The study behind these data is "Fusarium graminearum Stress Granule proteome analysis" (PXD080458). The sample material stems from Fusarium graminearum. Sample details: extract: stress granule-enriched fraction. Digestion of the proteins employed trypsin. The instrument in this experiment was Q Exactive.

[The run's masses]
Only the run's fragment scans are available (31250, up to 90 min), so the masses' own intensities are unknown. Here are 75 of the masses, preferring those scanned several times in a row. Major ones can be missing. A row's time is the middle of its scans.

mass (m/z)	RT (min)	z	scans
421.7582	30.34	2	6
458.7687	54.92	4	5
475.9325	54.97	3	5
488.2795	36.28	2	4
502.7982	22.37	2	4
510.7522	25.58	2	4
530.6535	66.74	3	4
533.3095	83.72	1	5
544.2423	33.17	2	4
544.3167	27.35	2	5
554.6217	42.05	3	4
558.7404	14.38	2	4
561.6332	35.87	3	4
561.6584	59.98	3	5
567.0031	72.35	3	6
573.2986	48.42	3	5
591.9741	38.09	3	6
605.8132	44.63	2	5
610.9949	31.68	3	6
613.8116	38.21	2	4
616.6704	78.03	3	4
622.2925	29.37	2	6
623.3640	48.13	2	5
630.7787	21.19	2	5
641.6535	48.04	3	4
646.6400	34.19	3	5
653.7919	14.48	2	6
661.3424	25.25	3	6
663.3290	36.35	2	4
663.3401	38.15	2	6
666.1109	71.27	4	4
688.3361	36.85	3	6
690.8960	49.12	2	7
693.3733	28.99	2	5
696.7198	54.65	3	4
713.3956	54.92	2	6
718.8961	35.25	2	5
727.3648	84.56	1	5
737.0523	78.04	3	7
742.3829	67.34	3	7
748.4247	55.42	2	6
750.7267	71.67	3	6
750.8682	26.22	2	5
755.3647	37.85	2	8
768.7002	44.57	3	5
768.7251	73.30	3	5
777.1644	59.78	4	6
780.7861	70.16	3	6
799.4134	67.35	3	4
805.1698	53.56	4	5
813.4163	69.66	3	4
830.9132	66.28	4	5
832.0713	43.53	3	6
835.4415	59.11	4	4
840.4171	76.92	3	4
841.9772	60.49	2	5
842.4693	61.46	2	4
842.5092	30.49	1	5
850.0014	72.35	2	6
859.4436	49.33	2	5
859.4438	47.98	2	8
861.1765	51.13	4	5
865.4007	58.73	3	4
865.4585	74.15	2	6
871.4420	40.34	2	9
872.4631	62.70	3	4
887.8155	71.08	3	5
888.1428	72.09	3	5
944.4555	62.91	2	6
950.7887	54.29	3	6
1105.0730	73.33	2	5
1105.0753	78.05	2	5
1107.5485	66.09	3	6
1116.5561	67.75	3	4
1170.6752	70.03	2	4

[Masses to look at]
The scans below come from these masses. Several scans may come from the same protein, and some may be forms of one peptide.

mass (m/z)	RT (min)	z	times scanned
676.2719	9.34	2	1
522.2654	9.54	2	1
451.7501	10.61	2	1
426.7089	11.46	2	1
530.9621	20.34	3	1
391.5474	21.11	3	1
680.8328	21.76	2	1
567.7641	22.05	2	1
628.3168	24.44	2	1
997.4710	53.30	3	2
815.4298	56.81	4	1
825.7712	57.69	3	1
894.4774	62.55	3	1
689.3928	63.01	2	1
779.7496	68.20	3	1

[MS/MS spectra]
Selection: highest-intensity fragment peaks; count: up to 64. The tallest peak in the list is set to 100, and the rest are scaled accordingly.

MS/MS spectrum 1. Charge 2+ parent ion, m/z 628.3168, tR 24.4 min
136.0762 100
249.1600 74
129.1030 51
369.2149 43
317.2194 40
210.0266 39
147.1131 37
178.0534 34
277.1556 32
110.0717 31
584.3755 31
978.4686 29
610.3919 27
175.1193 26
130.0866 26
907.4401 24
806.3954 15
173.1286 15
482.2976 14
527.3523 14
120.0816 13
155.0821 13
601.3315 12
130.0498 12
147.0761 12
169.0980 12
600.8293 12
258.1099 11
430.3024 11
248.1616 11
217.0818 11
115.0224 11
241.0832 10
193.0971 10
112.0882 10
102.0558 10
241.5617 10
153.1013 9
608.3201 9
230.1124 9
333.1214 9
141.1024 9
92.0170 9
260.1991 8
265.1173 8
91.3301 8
Fragment ions: nothing assigned
Call: not identified

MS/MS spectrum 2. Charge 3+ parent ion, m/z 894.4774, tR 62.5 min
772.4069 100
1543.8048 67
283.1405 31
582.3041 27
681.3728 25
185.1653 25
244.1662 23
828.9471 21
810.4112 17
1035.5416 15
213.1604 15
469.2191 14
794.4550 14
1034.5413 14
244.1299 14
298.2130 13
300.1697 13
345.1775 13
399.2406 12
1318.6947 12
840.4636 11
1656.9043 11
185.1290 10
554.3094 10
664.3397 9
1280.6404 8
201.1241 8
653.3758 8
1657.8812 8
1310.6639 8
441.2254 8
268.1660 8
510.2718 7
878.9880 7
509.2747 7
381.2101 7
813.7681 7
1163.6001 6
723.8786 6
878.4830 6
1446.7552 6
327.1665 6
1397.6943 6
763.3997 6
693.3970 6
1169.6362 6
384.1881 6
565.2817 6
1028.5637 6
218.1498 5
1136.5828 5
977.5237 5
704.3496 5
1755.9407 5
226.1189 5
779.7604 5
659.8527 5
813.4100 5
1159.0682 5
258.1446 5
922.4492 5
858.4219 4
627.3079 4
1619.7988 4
Fragment ions: 218.1498: y2 +AK, 381.2101: y3 +Y, 509.2747: y4 +Q, 693.3970: y6 +AI, 840.4636: y7 +F, 977.5237: y8 +H, 1034.5413: y9 +G, 1318.6947: y13, 659.8527: y13++, 1446.7552: y15 +GA, 723.8786: y15++, 1543.8048: y16 +P, 772.4069: y16++, 1656.9043: y17 +I, 828.9471: y17++, 1755.9407: y18 +V, 878.4830: y18++, 244.1299: b3 +SGV, 345.1775: b4 +T, 627.3079: b7 +PGQ, 201.1241: y2-NH3, 226.1189: b3-H2O, 327.1665: b4-H2O, 185.1290: AI internal, 185.1653: LV-CO internal, 213.1604: LV internal, 258.1446: GVT internal, 268.1660: IPG internal, 283.1405: PGQ internal, 300.1697: WL internal, 384.1881: TPGQ internal, 399.2406: WLV internal, 469.2191: PGQW internal, 582.3041: PGQWL internal, 681.3728: PGQWLV internal, 878.9880: y18++ isotope, 1035.5416: y9 isotope
Call: SGVTPGQWLVIPGAGGGLGHFAIQYAK
Conf.: 99%

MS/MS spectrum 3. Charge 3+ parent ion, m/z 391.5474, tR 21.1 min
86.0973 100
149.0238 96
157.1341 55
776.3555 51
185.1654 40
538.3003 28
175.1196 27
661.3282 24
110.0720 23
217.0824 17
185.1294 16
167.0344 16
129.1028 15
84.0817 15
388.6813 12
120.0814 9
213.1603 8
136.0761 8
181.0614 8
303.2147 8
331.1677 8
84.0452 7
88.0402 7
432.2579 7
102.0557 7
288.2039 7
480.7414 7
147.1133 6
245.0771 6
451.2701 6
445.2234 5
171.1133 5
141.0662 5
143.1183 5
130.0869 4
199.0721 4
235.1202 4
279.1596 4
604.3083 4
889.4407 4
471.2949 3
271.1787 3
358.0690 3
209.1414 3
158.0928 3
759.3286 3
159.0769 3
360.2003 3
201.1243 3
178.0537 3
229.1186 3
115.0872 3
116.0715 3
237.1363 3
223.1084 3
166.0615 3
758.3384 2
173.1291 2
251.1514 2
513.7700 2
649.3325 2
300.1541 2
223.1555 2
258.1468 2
Fragment ions: 175.1196: y1 +R, 303.2147: y2 +K, 432.2579: y3 +E, 604.3083: y5 +GD, 661.3282: y6 +G, 331.1677: y6++, 776.3555: y7 +D, 388.6813: y7++, 889.4407: y8 +I, 445.2234: y8++, 480.7414: y9++ +A, 213.1603: b2 +VI, 158.0928: y1-NH3, 758.3384: y7-H2O, 759.3286: y7-NH3, 185.1654: a2, 157.1341: IA-CO internal, 185.1294: IA internal, 201.1243: ID-CO internal, 217.0824: DE-CO internal, 229.1186: ID internal, 245.0771: DE internal, 258.1468: EK internal, 300.1541: AID internal, 84.0452: imm E-H2O, 84.0817: imm K-NH3, 86.0973: imm L/I, 88.0402: imm D, 102.0557: imm E
Call: VIAIDGGDEKR
Conf.: 99%

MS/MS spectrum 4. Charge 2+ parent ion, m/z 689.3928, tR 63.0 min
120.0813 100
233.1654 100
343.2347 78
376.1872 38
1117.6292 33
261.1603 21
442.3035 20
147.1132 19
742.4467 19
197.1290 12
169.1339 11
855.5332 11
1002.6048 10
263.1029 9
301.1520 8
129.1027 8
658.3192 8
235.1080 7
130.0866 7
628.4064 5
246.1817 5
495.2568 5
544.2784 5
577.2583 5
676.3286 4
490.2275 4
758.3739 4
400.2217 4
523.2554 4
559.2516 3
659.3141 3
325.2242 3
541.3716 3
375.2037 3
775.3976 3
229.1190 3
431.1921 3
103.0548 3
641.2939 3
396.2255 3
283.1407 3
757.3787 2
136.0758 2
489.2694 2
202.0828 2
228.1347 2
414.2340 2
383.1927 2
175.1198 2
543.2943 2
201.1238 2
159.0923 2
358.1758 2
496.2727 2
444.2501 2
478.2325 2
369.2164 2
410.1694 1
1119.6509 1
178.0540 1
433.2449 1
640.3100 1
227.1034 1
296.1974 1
Fragment ions: 147.1132: y1 +K, 246.1817: y2 +V, 343.2347: y3 +P, 442.3035: y4 +V, 541.3716: y5 +V, 628.4064: y6 +S, 742.4467: y7 +N, 855.5332: y8 +L, 1002.6048: y9 +F, 1117.6292: y10 +D, 261.1603: b2 +FI, 376.1872: b3 +D, 523.2554: b4 +F, 129.1027: y1-H2O, 130.0866: y1-NH3, 325.2242: y3-H2O, 358.1758: b3-H2O, 233.1654: a2, 169.1339: VP-CO internal, 197.1290: VP internal, 201.1238: ID-CO internal, 202.0828: NS internal, 228.1347: LN internal, 229.1190: ID internal, 235.1080: DF-CO internal, 263.1029: DF internal, 283.1407: NSV-H2O internal, 296.1974: VVP internal, 301.1520: NSV internal, 375.2037: FLN internal, 400.2217: NSVV internal, 414.2340: LNSV internal, 489.2694: IDFL internal, 490.2275: DFLN internal, 120.0813: imm F
Call: FIDFLNSVVPVK
Conf.: 99%

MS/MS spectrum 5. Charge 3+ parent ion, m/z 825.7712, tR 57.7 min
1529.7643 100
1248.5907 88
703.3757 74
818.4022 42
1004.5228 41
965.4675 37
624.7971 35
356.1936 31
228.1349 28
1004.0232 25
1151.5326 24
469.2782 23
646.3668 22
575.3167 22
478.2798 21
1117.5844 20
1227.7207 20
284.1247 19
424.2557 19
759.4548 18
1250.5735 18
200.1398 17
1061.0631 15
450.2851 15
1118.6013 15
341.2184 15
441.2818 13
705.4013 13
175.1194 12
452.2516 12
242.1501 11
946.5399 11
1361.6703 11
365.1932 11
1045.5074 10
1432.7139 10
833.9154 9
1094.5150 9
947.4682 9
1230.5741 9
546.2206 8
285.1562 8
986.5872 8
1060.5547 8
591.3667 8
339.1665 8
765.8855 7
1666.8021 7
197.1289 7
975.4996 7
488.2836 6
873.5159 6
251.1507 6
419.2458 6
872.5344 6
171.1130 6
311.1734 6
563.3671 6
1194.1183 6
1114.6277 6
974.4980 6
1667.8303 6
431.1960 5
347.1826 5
Fragment ions: 175.1194: y1 +R, 488.2836: y4 +AIE, 575.3167: y5 +S, 703.3757: y7 +GA, 818.4022: y8 +D, 965.4675: y9 +F, 1094.5150: y10 +E, 1151.5326: y11 +G, 1248.5907: y12 +P, 624.7971: y12++, 1361.6703: y13 +L, 1432.7139: y14 +A, 1529.7643: y15 +P, 833.9154: y16++ +H, 1004.0232: y19++ +INL, 1060.5547: y20++ +I, 1117.5844: y21++ +N, 242.1501: b3 +AGI, 356.1936: b4 +N, 469.2782: b5 +I, 946.5399: b9, 1227.7207: b12 +PAL, 1230.5741: y12-H2O, 1194.1183: y23-NH3++, 339.1665: b4-NH3, 452.2516: b5-NH3, 441.2818: a5, 171.1130: GI internal, 200.1398: IN-CO internal, 228.1349: IN internal, 251.1507: LH internal, 284.1247: PGE internal, 285.1562: GIN internal, 341.2184: INI internal, 365.1932: NLH internal, 431.1960: PGEF internal, 478.2798: INLH internal, 546.2206: PGEFD internal, 1004.5228: y19++ isotope, 1061.0631: y20++ isotope
Call: AGINIINLHPALPGEFDGASAIER
Conf.: 99%

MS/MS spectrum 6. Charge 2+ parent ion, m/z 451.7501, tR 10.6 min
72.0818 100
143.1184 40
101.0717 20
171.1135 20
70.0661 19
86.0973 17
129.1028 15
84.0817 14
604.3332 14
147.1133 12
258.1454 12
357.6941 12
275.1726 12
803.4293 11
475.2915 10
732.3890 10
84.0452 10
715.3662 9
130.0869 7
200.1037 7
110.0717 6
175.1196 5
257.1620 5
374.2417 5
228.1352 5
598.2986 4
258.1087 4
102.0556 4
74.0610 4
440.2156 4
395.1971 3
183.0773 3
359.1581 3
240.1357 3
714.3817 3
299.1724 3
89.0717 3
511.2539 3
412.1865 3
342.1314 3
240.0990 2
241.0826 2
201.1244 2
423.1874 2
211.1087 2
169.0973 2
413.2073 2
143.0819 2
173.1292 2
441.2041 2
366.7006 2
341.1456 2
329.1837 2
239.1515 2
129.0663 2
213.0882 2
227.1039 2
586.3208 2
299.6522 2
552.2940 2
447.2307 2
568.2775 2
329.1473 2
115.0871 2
Fragment ions: 147.1133: y1 +K, 275.1726: y2 +Q, 374.2417: y3 +V, 475.2915: y4 +T, 604.3332: y5 +E, 732.3890: y6 +Q, 366.7006: y6++, 803.4293: y7 +A, 171.1135: b2 +VA, 299.1724: b3 +Q, 129.1028: y1-H2O, 130.0869: y1-NH3, 257.1620: y2-H2O, 258.1454: y2-NH3, 586.3208: y5-H2O, 714.3817: y6-H2O, 715.3662: y6-NH3, 357.6941: y6-H2O++, 511.2539: b5-H2O, 143.1184: a2, 173.1292: TV-CO internal, 200.1037: AQ internal, 201.1244: TV internal, 228.1352: VQ internal, 240.0990: QE-H2O internal, 258.1087: QE internal, 329.1473: AQE internal, 329.1837: TVQ internal, 341.1456: QET-H2O internal, 359.1581: QET internal, 72.0818: imm V, 74.0610: imm T, 84.0452: imm E-H2O, 84.0817: imm K-NH3, 101.0717: imm Q, 102.0556: imm E
Call: VAQETVQK
Conf.: 99%

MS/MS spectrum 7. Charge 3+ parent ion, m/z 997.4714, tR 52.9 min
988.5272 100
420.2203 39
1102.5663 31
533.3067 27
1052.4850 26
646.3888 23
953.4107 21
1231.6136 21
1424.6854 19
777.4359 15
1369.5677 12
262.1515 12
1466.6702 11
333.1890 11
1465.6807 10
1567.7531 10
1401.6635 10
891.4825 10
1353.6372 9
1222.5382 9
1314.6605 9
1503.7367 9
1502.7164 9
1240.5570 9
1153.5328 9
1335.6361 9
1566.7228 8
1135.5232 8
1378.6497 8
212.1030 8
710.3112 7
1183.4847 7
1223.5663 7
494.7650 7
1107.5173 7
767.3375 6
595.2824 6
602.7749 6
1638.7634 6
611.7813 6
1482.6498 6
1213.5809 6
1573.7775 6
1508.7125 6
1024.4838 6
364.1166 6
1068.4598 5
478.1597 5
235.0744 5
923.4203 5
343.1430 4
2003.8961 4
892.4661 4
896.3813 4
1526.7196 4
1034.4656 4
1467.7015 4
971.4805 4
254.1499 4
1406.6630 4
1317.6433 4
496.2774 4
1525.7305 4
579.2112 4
Fragment ions: nothing assigned
Call: no reliable match

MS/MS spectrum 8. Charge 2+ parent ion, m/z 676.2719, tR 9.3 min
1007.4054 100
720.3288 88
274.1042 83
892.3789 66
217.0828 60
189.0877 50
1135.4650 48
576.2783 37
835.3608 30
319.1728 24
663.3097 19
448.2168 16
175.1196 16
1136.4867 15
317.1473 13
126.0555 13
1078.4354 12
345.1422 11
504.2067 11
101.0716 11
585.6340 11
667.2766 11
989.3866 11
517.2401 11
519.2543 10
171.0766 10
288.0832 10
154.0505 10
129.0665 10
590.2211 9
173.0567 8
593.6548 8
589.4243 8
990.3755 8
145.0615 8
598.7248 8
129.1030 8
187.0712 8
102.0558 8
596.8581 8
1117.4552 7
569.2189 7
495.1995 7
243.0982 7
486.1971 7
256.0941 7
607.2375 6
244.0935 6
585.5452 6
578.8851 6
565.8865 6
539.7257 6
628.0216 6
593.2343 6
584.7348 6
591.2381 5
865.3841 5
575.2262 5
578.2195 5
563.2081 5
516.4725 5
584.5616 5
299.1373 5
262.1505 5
Fragment ions: 175.1196: y1 +R, 262.1505: y2 +S, 319.1728: y3 +G, 448.2168: y4 +E, 519.2543: y5 +A, 576.2783: y6 +G, 663.3097: y7 +S, 720.3288: y8 +G, 835.3608: y9 +D, 892.3789: y10 +G, 1007.4054: y11 +N[+0.9840], 504.2067: y11++, 1078.4354: y12 +A, 539.7257: y12++, 1135.4650: y13 +G, 217.0828: b2 +SE, 274.1042: b3 +G, 345.1422: b4 +A, 989.3866: y11-H2O, 990.3755: y11-NH3, 495.1995: y11-H2O++, 1117.4552: y13-H2O, 256.0941: b3-H2O, 189.0877: a2, 317.1473: a4, 101.0716: GA-CO internal, 129.0665: GA internal, 145.0615: GS internal, 173.0567: N[+0.9840]G internal, 187.0712: EG internal, 244.0935: GAN[+0.9840] internal, 288.0832: N[+0.9840]GD internal, 102.0558: imm E
Call: SEGAN[+0.9840]GDGSGAEGSR
Conf.: 99%

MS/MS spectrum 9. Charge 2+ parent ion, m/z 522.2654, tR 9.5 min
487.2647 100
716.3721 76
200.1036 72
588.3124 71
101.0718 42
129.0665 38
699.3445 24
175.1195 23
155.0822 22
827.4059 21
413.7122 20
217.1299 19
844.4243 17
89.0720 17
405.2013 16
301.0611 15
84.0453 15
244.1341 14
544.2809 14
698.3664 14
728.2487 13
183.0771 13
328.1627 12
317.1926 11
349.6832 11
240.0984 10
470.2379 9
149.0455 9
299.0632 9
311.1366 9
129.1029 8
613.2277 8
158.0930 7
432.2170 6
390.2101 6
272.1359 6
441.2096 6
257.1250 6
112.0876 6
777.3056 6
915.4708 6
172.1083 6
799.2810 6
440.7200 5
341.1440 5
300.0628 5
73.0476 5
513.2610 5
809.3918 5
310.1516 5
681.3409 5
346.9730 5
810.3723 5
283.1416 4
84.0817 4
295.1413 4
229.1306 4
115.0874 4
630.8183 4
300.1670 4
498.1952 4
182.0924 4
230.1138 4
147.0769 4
Fragment ions: 175.1195: y1 +R, 390.2101: y3 +TN, 487.2647: y4 +P, 588.3124: y5 +T, 716.3721: y6 +Q, 844.4243: y7 +Q, 915.4708: y8 +A, 129.0665: b2 +GA, 200.1036: b3 +A, 328.1627: b4 +Q, 158.0930: y1-NH3, 272.1359: y2-NH3, 470.2379: y4-NH3, 698.3664: y6-H2O, 699.3445: y6-NH3, 349.6832: y6-H2O++, 827.4059: y7-NH3, 413.7122: y7-H2O++, 182.0924: b3-H2O, 310.1516: b4-H2O, 311.1366: b4-NH3, 101.0718: a2, 172.1083: a3, 300.1670: a4, 513.2610: precursor-H2O++, 229.1306: QQ-CO internal, 230.1138: QT internal, 257.1250: QQ internal, 84.0453: imm Q-NH3, 112.0876: imm R-NH3
Call: GAAQQTPTNR
Conf.: 99%

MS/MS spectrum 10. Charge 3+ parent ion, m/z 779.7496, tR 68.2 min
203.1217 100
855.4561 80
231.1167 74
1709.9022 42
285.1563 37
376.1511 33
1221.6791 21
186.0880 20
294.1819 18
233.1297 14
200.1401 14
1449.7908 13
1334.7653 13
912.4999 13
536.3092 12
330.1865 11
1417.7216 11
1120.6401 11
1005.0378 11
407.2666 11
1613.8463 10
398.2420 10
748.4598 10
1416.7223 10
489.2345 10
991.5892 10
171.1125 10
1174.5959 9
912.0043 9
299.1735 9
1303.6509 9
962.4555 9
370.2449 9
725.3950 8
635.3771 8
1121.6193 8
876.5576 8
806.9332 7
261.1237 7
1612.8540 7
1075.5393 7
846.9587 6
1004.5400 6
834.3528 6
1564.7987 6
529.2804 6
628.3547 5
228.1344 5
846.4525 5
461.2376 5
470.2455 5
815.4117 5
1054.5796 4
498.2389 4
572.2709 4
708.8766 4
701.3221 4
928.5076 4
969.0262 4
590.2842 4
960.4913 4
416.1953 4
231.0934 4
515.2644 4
Fragment ions: 294.1819: y2 +FK, 407.2666: y3 +L, 536.3092: y4 +E, 635.3771: y5 +V, 748.4598: y6 +L, 876.5576: y7 +K, 991.5892: y8 +D, 1120.6401: y9 +E, 1221.6791: y10 +T, 1334.7653: y11 +L, 1449.7908: y12 +D, 1612.8540: y13 +Y, 806.9332: y13++, 1709.9022: y14 +P, 855.4561: y14++, 912.0043: y15++ +L, 969.0262: y16++ +N, 1004.5400: y17++ +A, 231.1167: b2 +VM, 330.1865: b3 +V, 515.2644: b5 +AN, 628.3547: b6 +L, 725.3950: b7 +P, 846.4525: y14-H2O++, 498.2389: b5-NH3, 203.1217: a2, 171.1125: VA internal, 186.0880: AN internal, 200.1401: NL-CO internal, 228.1344: NL internal, 233.1297: PY-CO internal, 261.1237: PY internal, 285.1563: VAN internal, 299.1735: ANL internal, 376.1511: PYD internal, 398.2420: VANL internal, 416.1953: MVAN internal, 489.2345: LPYD internal, 590.2842: PYDLT internal, 846.9587: y14-H2O++ isotope, 912.4999: y15++ isotope, 1005.0378: y17++ isotope, 1613.8463: y13 isotope
Call: VMVANLPYDLTEDKLVELFK
Conf.: 99%

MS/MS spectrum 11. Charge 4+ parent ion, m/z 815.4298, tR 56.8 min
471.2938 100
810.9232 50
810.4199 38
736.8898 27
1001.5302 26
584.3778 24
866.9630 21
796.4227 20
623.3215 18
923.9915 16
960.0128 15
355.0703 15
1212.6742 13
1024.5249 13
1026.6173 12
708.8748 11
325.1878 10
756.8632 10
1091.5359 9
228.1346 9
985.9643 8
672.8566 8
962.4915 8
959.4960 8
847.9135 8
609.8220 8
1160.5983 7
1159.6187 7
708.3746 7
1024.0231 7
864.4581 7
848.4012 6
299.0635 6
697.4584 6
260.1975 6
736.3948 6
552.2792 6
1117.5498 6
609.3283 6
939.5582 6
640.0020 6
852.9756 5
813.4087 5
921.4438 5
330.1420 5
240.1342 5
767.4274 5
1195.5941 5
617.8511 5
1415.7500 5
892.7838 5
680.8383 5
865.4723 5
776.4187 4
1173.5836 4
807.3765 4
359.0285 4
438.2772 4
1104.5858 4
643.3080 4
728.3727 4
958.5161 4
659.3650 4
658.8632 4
Fragment ions: 260.1975: y2 +IK, 471.2938: y4 +PN, 584.3778: y5 +L, 697.4584: y6 +L, 939.5582: y8 +QN, 1212.6742: y11 +GES, 552.2792: b5, 623.3215: b6 +A, 736.3948: b7 +L, 864.4581: b8 +Q, 1001.5302: b9 +H, 672.8566: b12++ +PFV, 1415.7500: b13 +A, 708.3746: b13++, 736.8898: b14++ +G, 810.4199: b15++ +F, 866.9630: b16++ +I, 923.9915: b17++ +N, 959.4960: b18++ +A, 640.0020: b18+++, 1024.0231: b19++ +E, 962.4915: b27+++, 728.3727: b14-NH3++, 810.9232: precursor-H2O++++, 228.1346: IN internal, 325.1878: LPN internal, 330.1420: SQN internal, 708.8748: b13++ isotope, 1024.5249: b19++ isotope
Call: ITAHEALQHPFVAGFINAEGESQNLLPNIK
Conf.: 99%

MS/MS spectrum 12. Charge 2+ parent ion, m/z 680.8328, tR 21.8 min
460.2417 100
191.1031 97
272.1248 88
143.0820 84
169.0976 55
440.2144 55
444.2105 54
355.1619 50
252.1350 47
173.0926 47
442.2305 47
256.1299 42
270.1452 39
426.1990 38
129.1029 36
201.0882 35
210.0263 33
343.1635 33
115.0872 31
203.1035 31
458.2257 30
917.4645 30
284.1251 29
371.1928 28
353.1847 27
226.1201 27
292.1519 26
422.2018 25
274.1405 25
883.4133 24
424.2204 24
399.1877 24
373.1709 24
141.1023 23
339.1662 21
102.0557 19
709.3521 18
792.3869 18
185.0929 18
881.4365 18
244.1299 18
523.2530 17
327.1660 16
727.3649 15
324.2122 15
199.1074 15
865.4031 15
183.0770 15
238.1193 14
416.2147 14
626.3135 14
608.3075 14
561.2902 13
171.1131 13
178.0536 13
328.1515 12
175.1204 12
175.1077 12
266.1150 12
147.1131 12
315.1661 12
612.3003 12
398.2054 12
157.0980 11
Fragment ions: 191.1031: y2 +TA, 292.1519: y3 +T, 460.2417: y5 +PA, 561.2902: y6 +T, 917.4645: y10, 143.0820: b2 +AA, 272.1248: b3 +E, 343.1635: b4 +A, 444.2105: b5 +T, 612.3003: b7 +PA, 173.0926: y2-H2O, 274.1405: y3-H2O, 442.2305: y5-H2O, 426.1990: b5-H2O, 523.2530: b6-H2O, 883.4133: b10-H2O, 115.0872: a2, 244.1299: a3, 315.1661: a4, 416.2147: a5, 141.1023: PA-CO internal, 169.0976: PA internal, 171.1131: TP-CO internal, 175.1077: TT-CO internal, 183.0770: AE-H2O internal, 185.0929: TT-H2O internal, 199.1074: TP internal, 201.0882: AE internal, 203.1035: TT internal, 238.1193: PAS-H2O internal, 252.1350: ATP-H2O internal, 256.1299: PAS internal, 270.1452: ATP internal, 371.1928: TTPA internal, 373.1709: AEAT internal, 399.1877: EATP internal, 458.2257: PASTT internal, 102.0557: imm E
Call: AAEATPASTTPATTA
Conf.: 99%

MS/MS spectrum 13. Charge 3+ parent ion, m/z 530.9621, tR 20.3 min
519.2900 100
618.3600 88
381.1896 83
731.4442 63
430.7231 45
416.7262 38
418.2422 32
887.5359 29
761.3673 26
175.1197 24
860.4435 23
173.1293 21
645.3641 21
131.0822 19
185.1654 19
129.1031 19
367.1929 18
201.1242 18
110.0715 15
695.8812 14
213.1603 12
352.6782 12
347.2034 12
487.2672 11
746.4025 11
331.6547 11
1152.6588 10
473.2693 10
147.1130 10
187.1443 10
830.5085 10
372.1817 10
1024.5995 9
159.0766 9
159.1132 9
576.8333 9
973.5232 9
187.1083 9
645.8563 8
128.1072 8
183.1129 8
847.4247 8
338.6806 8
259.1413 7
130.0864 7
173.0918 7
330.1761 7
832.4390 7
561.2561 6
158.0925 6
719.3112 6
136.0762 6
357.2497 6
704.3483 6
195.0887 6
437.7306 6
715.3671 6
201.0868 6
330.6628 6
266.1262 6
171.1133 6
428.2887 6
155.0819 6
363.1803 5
Fragment ions: 175.1197: y1 +R, 347.2034: y3 +AT, 418.2422: y4 +A, 519.2900: y5 +T, 618.3600: y6 +V, 731.4442: y7 +I, 830.5085: y8 +V, 887.5359: y9 +G, 1024.5995: y10 +H, 1152.6588: y12 +GA, 576.8333: y12++, 645.3641: y13++ +H, 695.8812: y14++ +T, 746.4025: y15++ +T, 201.1242: b2 +VT, 704.3483: b7, 352.6782: b7++, 761.3673: b8 +G, 381.1896: b8++, 860.4435: b9 +V, 430.7231: b9++, 973.5232: b10 +I, 487.2672: b10++, 158.0925: y1-NH3, 259.1413: y2-NH3, 330.1761: y3-NH3, 183.1129: b2-H2O, 372.1817: b8-H2O++, 173.1293: a2, 155.0819: TA-H2O internal, 173.0918: TA internal, 185.1654: VI-CO internal, 195.0887: HG internal, 213.1603: VI internal, 266.1262: HGA internal, 110.0715: imm H
Call: VTTHGAHGVIVTAATR
Conf.: 99%

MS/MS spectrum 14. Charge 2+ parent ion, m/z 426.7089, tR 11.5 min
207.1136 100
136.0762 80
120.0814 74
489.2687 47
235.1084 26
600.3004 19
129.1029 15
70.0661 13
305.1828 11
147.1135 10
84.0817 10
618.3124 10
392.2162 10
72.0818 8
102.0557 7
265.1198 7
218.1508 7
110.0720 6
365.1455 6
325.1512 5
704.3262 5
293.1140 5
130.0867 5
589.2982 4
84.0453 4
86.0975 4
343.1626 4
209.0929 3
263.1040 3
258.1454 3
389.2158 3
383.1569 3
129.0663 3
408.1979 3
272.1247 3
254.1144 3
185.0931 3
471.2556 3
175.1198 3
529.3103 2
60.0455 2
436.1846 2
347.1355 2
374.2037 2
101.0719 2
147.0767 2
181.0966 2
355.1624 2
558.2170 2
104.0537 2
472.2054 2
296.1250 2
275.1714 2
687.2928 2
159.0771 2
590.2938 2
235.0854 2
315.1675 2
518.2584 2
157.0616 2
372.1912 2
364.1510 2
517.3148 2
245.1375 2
Fragment ions: 147.1135: y1 +K, 218.1508: y2 +A, 305.1828: y3 +S, 392.2162: y4 +S, 489.2687: y5 +P, 245.1375: y5++, 618.3124: y6 +E, 235.1084: b2 +AY, 364.1510: b3 +E, 129.1029: y1-H2O, 130.0867: y1-NH3, 374.2037: y4-H2O, 471.2556: y5-H2O, 600.3004: y6-H2O, 207.1136: a2, 159.0771: SA internal, 185.0931: PS internal, 254.1144: PSS-H2O internal, 265.1198: YE-CO internal, 272.1247: PSS internal, 293.1140: YE internal, 343.1626: PSSA internal, 60.0455: imm S, 70.0661: imm P, 84.0453: imm E-H2O, 84.0817: imm K-NH3, 102.0557: imm E, 136.0762: imm Y
Call: AYEPSSAK
Conf.: 99%

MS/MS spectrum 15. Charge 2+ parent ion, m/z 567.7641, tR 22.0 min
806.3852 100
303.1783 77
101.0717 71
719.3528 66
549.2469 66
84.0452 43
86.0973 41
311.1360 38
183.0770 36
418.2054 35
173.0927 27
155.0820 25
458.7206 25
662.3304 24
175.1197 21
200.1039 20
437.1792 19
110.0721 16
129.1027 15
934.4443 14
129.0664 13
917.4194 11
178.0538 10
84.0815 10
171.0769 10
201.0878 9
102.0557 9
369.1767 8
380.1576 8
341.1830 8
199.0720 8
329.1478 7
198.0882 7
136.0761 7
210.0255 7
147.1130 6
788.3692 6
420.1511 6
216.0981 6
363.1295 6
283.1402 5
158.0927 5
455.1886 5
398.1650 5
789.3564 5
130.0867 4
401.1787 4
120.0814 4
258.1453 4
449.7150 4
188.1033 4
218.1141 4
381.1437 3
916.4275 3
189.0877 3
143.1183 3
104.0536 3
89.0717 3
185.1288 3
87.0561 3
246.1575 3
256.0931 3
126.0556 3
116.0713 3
Fragment ions: 175.1197: y1 +R, 246.1575: y2 +A, 303.1783: y3 +G, 418.2054: y4 +D, 549.2469: y5 +M, 662.3304: y6 +L, 719.3528: y7 +G, 806.3852: y8 +S, 934.4443: y9 +Q, 201.0878: b2 +EA, 329.1478: b3 +Q, 158.0927: y1-NH3, 401.1787: y4-NH3, 788.3692: y8-H2O, 789.3564: y8-NH3, 916.4275: y9-H2O, 917.4194: y9-NH3, 458.7206: y9-H2O++, 183.0770: b2-H2O, 311.1360: b3-H2O, 398.1650: b4-H2O, 455.1886: b5-H2O, 102.0557: a1, 173.0927: a2, 129.0664: GA internal, 188.1033: QS-CO internal, 198.0882: QS-H2O internal, 200.1039: AQ internal, 216.0981: QS internal, 258.1453: SGL internal, 84.0452: imm E-H2O, 86.0973: imm L/I, 101.0717: imm Q, 104.0536: imm M
Call: EAQSGLMDGAR
Conf.: 99%

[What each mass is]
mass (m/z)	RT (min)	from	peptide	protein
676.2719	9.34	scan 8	SEGAN[+0.9840]GDGSGAEGSR	RRM domain-containing protein (A0A4U9F0N5)
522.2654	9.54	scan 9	GAAQQTPTNR	Protein kinase domain-containing protein (A0A2H3FJ13)
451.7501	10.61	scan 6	VAQETVQK	Phosphoribosylglycinamide formyltransferase (I1RVY2)
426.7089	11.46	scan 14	AYEPSSAK	RRM domain-containing protein (A0A4U9F0N5)
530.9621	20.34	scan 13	VTTHGAHGVIVTAATR	alcohol dehydrogenase (A0A2H3HPP6)
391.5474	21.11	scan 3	VIAIDGGDEKR	alcohol dehydrogenase (A0A2H3HPP6)
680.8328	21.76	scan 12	AAEATPASTTPATTA	RRM domain-containing protein (A0A4U9F0N5)
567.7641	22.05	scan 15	EAQSGLMDGAR	Protein kinase domain-containing protein (A0A2H3FJ13)
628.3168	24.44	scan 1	unlabelled	-
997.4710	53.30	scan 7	unlabelled	-
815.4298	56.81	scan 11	ITAHEALQHPFVAGFINAEGESQNLLPNIK	Protein kinase domain-containing protein (A0A2H3FJ13)
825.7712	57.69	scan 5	AGINIINLHPALPGEFDGASAIER	Phosphoribosylglycinamide formyltransferase (I1RVY2)
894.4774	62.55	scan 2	SGVTPGQWLVIPGAGGGLGHFAIQYAK	alcohol dehydrogenase (A0A2H3HPP6)
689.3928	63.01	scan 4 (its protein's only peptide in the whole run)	FIDFLNSVVPVK	60S ribosomal export protein NMD3 (A0A4E9EI44) (rests on one peptide)
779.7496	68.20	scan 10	VMVANLPYDLTEDKLVELFK	RRM domain-containing protein (A0A4U9F0N5)

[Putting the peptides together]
- Scans 2, 3 and 13: 3 peptides of alcohol dehydrogenase (FUG_LOCUS580782, A0A2H3HPP6, Gibberella zeae). These scans cover residues 177-203, 209-219 and 246-261 of its 361 residues.
- Scans 5 and 6: 2 peptides of Phosphoribosylglycinamide formyltransferase (FG08429.1, I1RVY2, Gibberella zeae). These scans cover residues 128-151 and 215-222 of its 225 residues.
- Scans 8, 10, 12 and 14: 4 peptides of RRM domain-containing protein (FUG_LOCUS187932, A0A4U9F0N5, Gibberella zeae). These scans cover residues 135-149, 250-277 and 385-399 of its 399 residues.
- Scans 9, 11 and 15: 3 peptides of Protein kinase domain-containing protein (FUG_LOCUS431697, A0A2H3FJ13, Gibberella zeae). These scans cover residues 279-308, 332-342 and 349-358 of its 420 residues.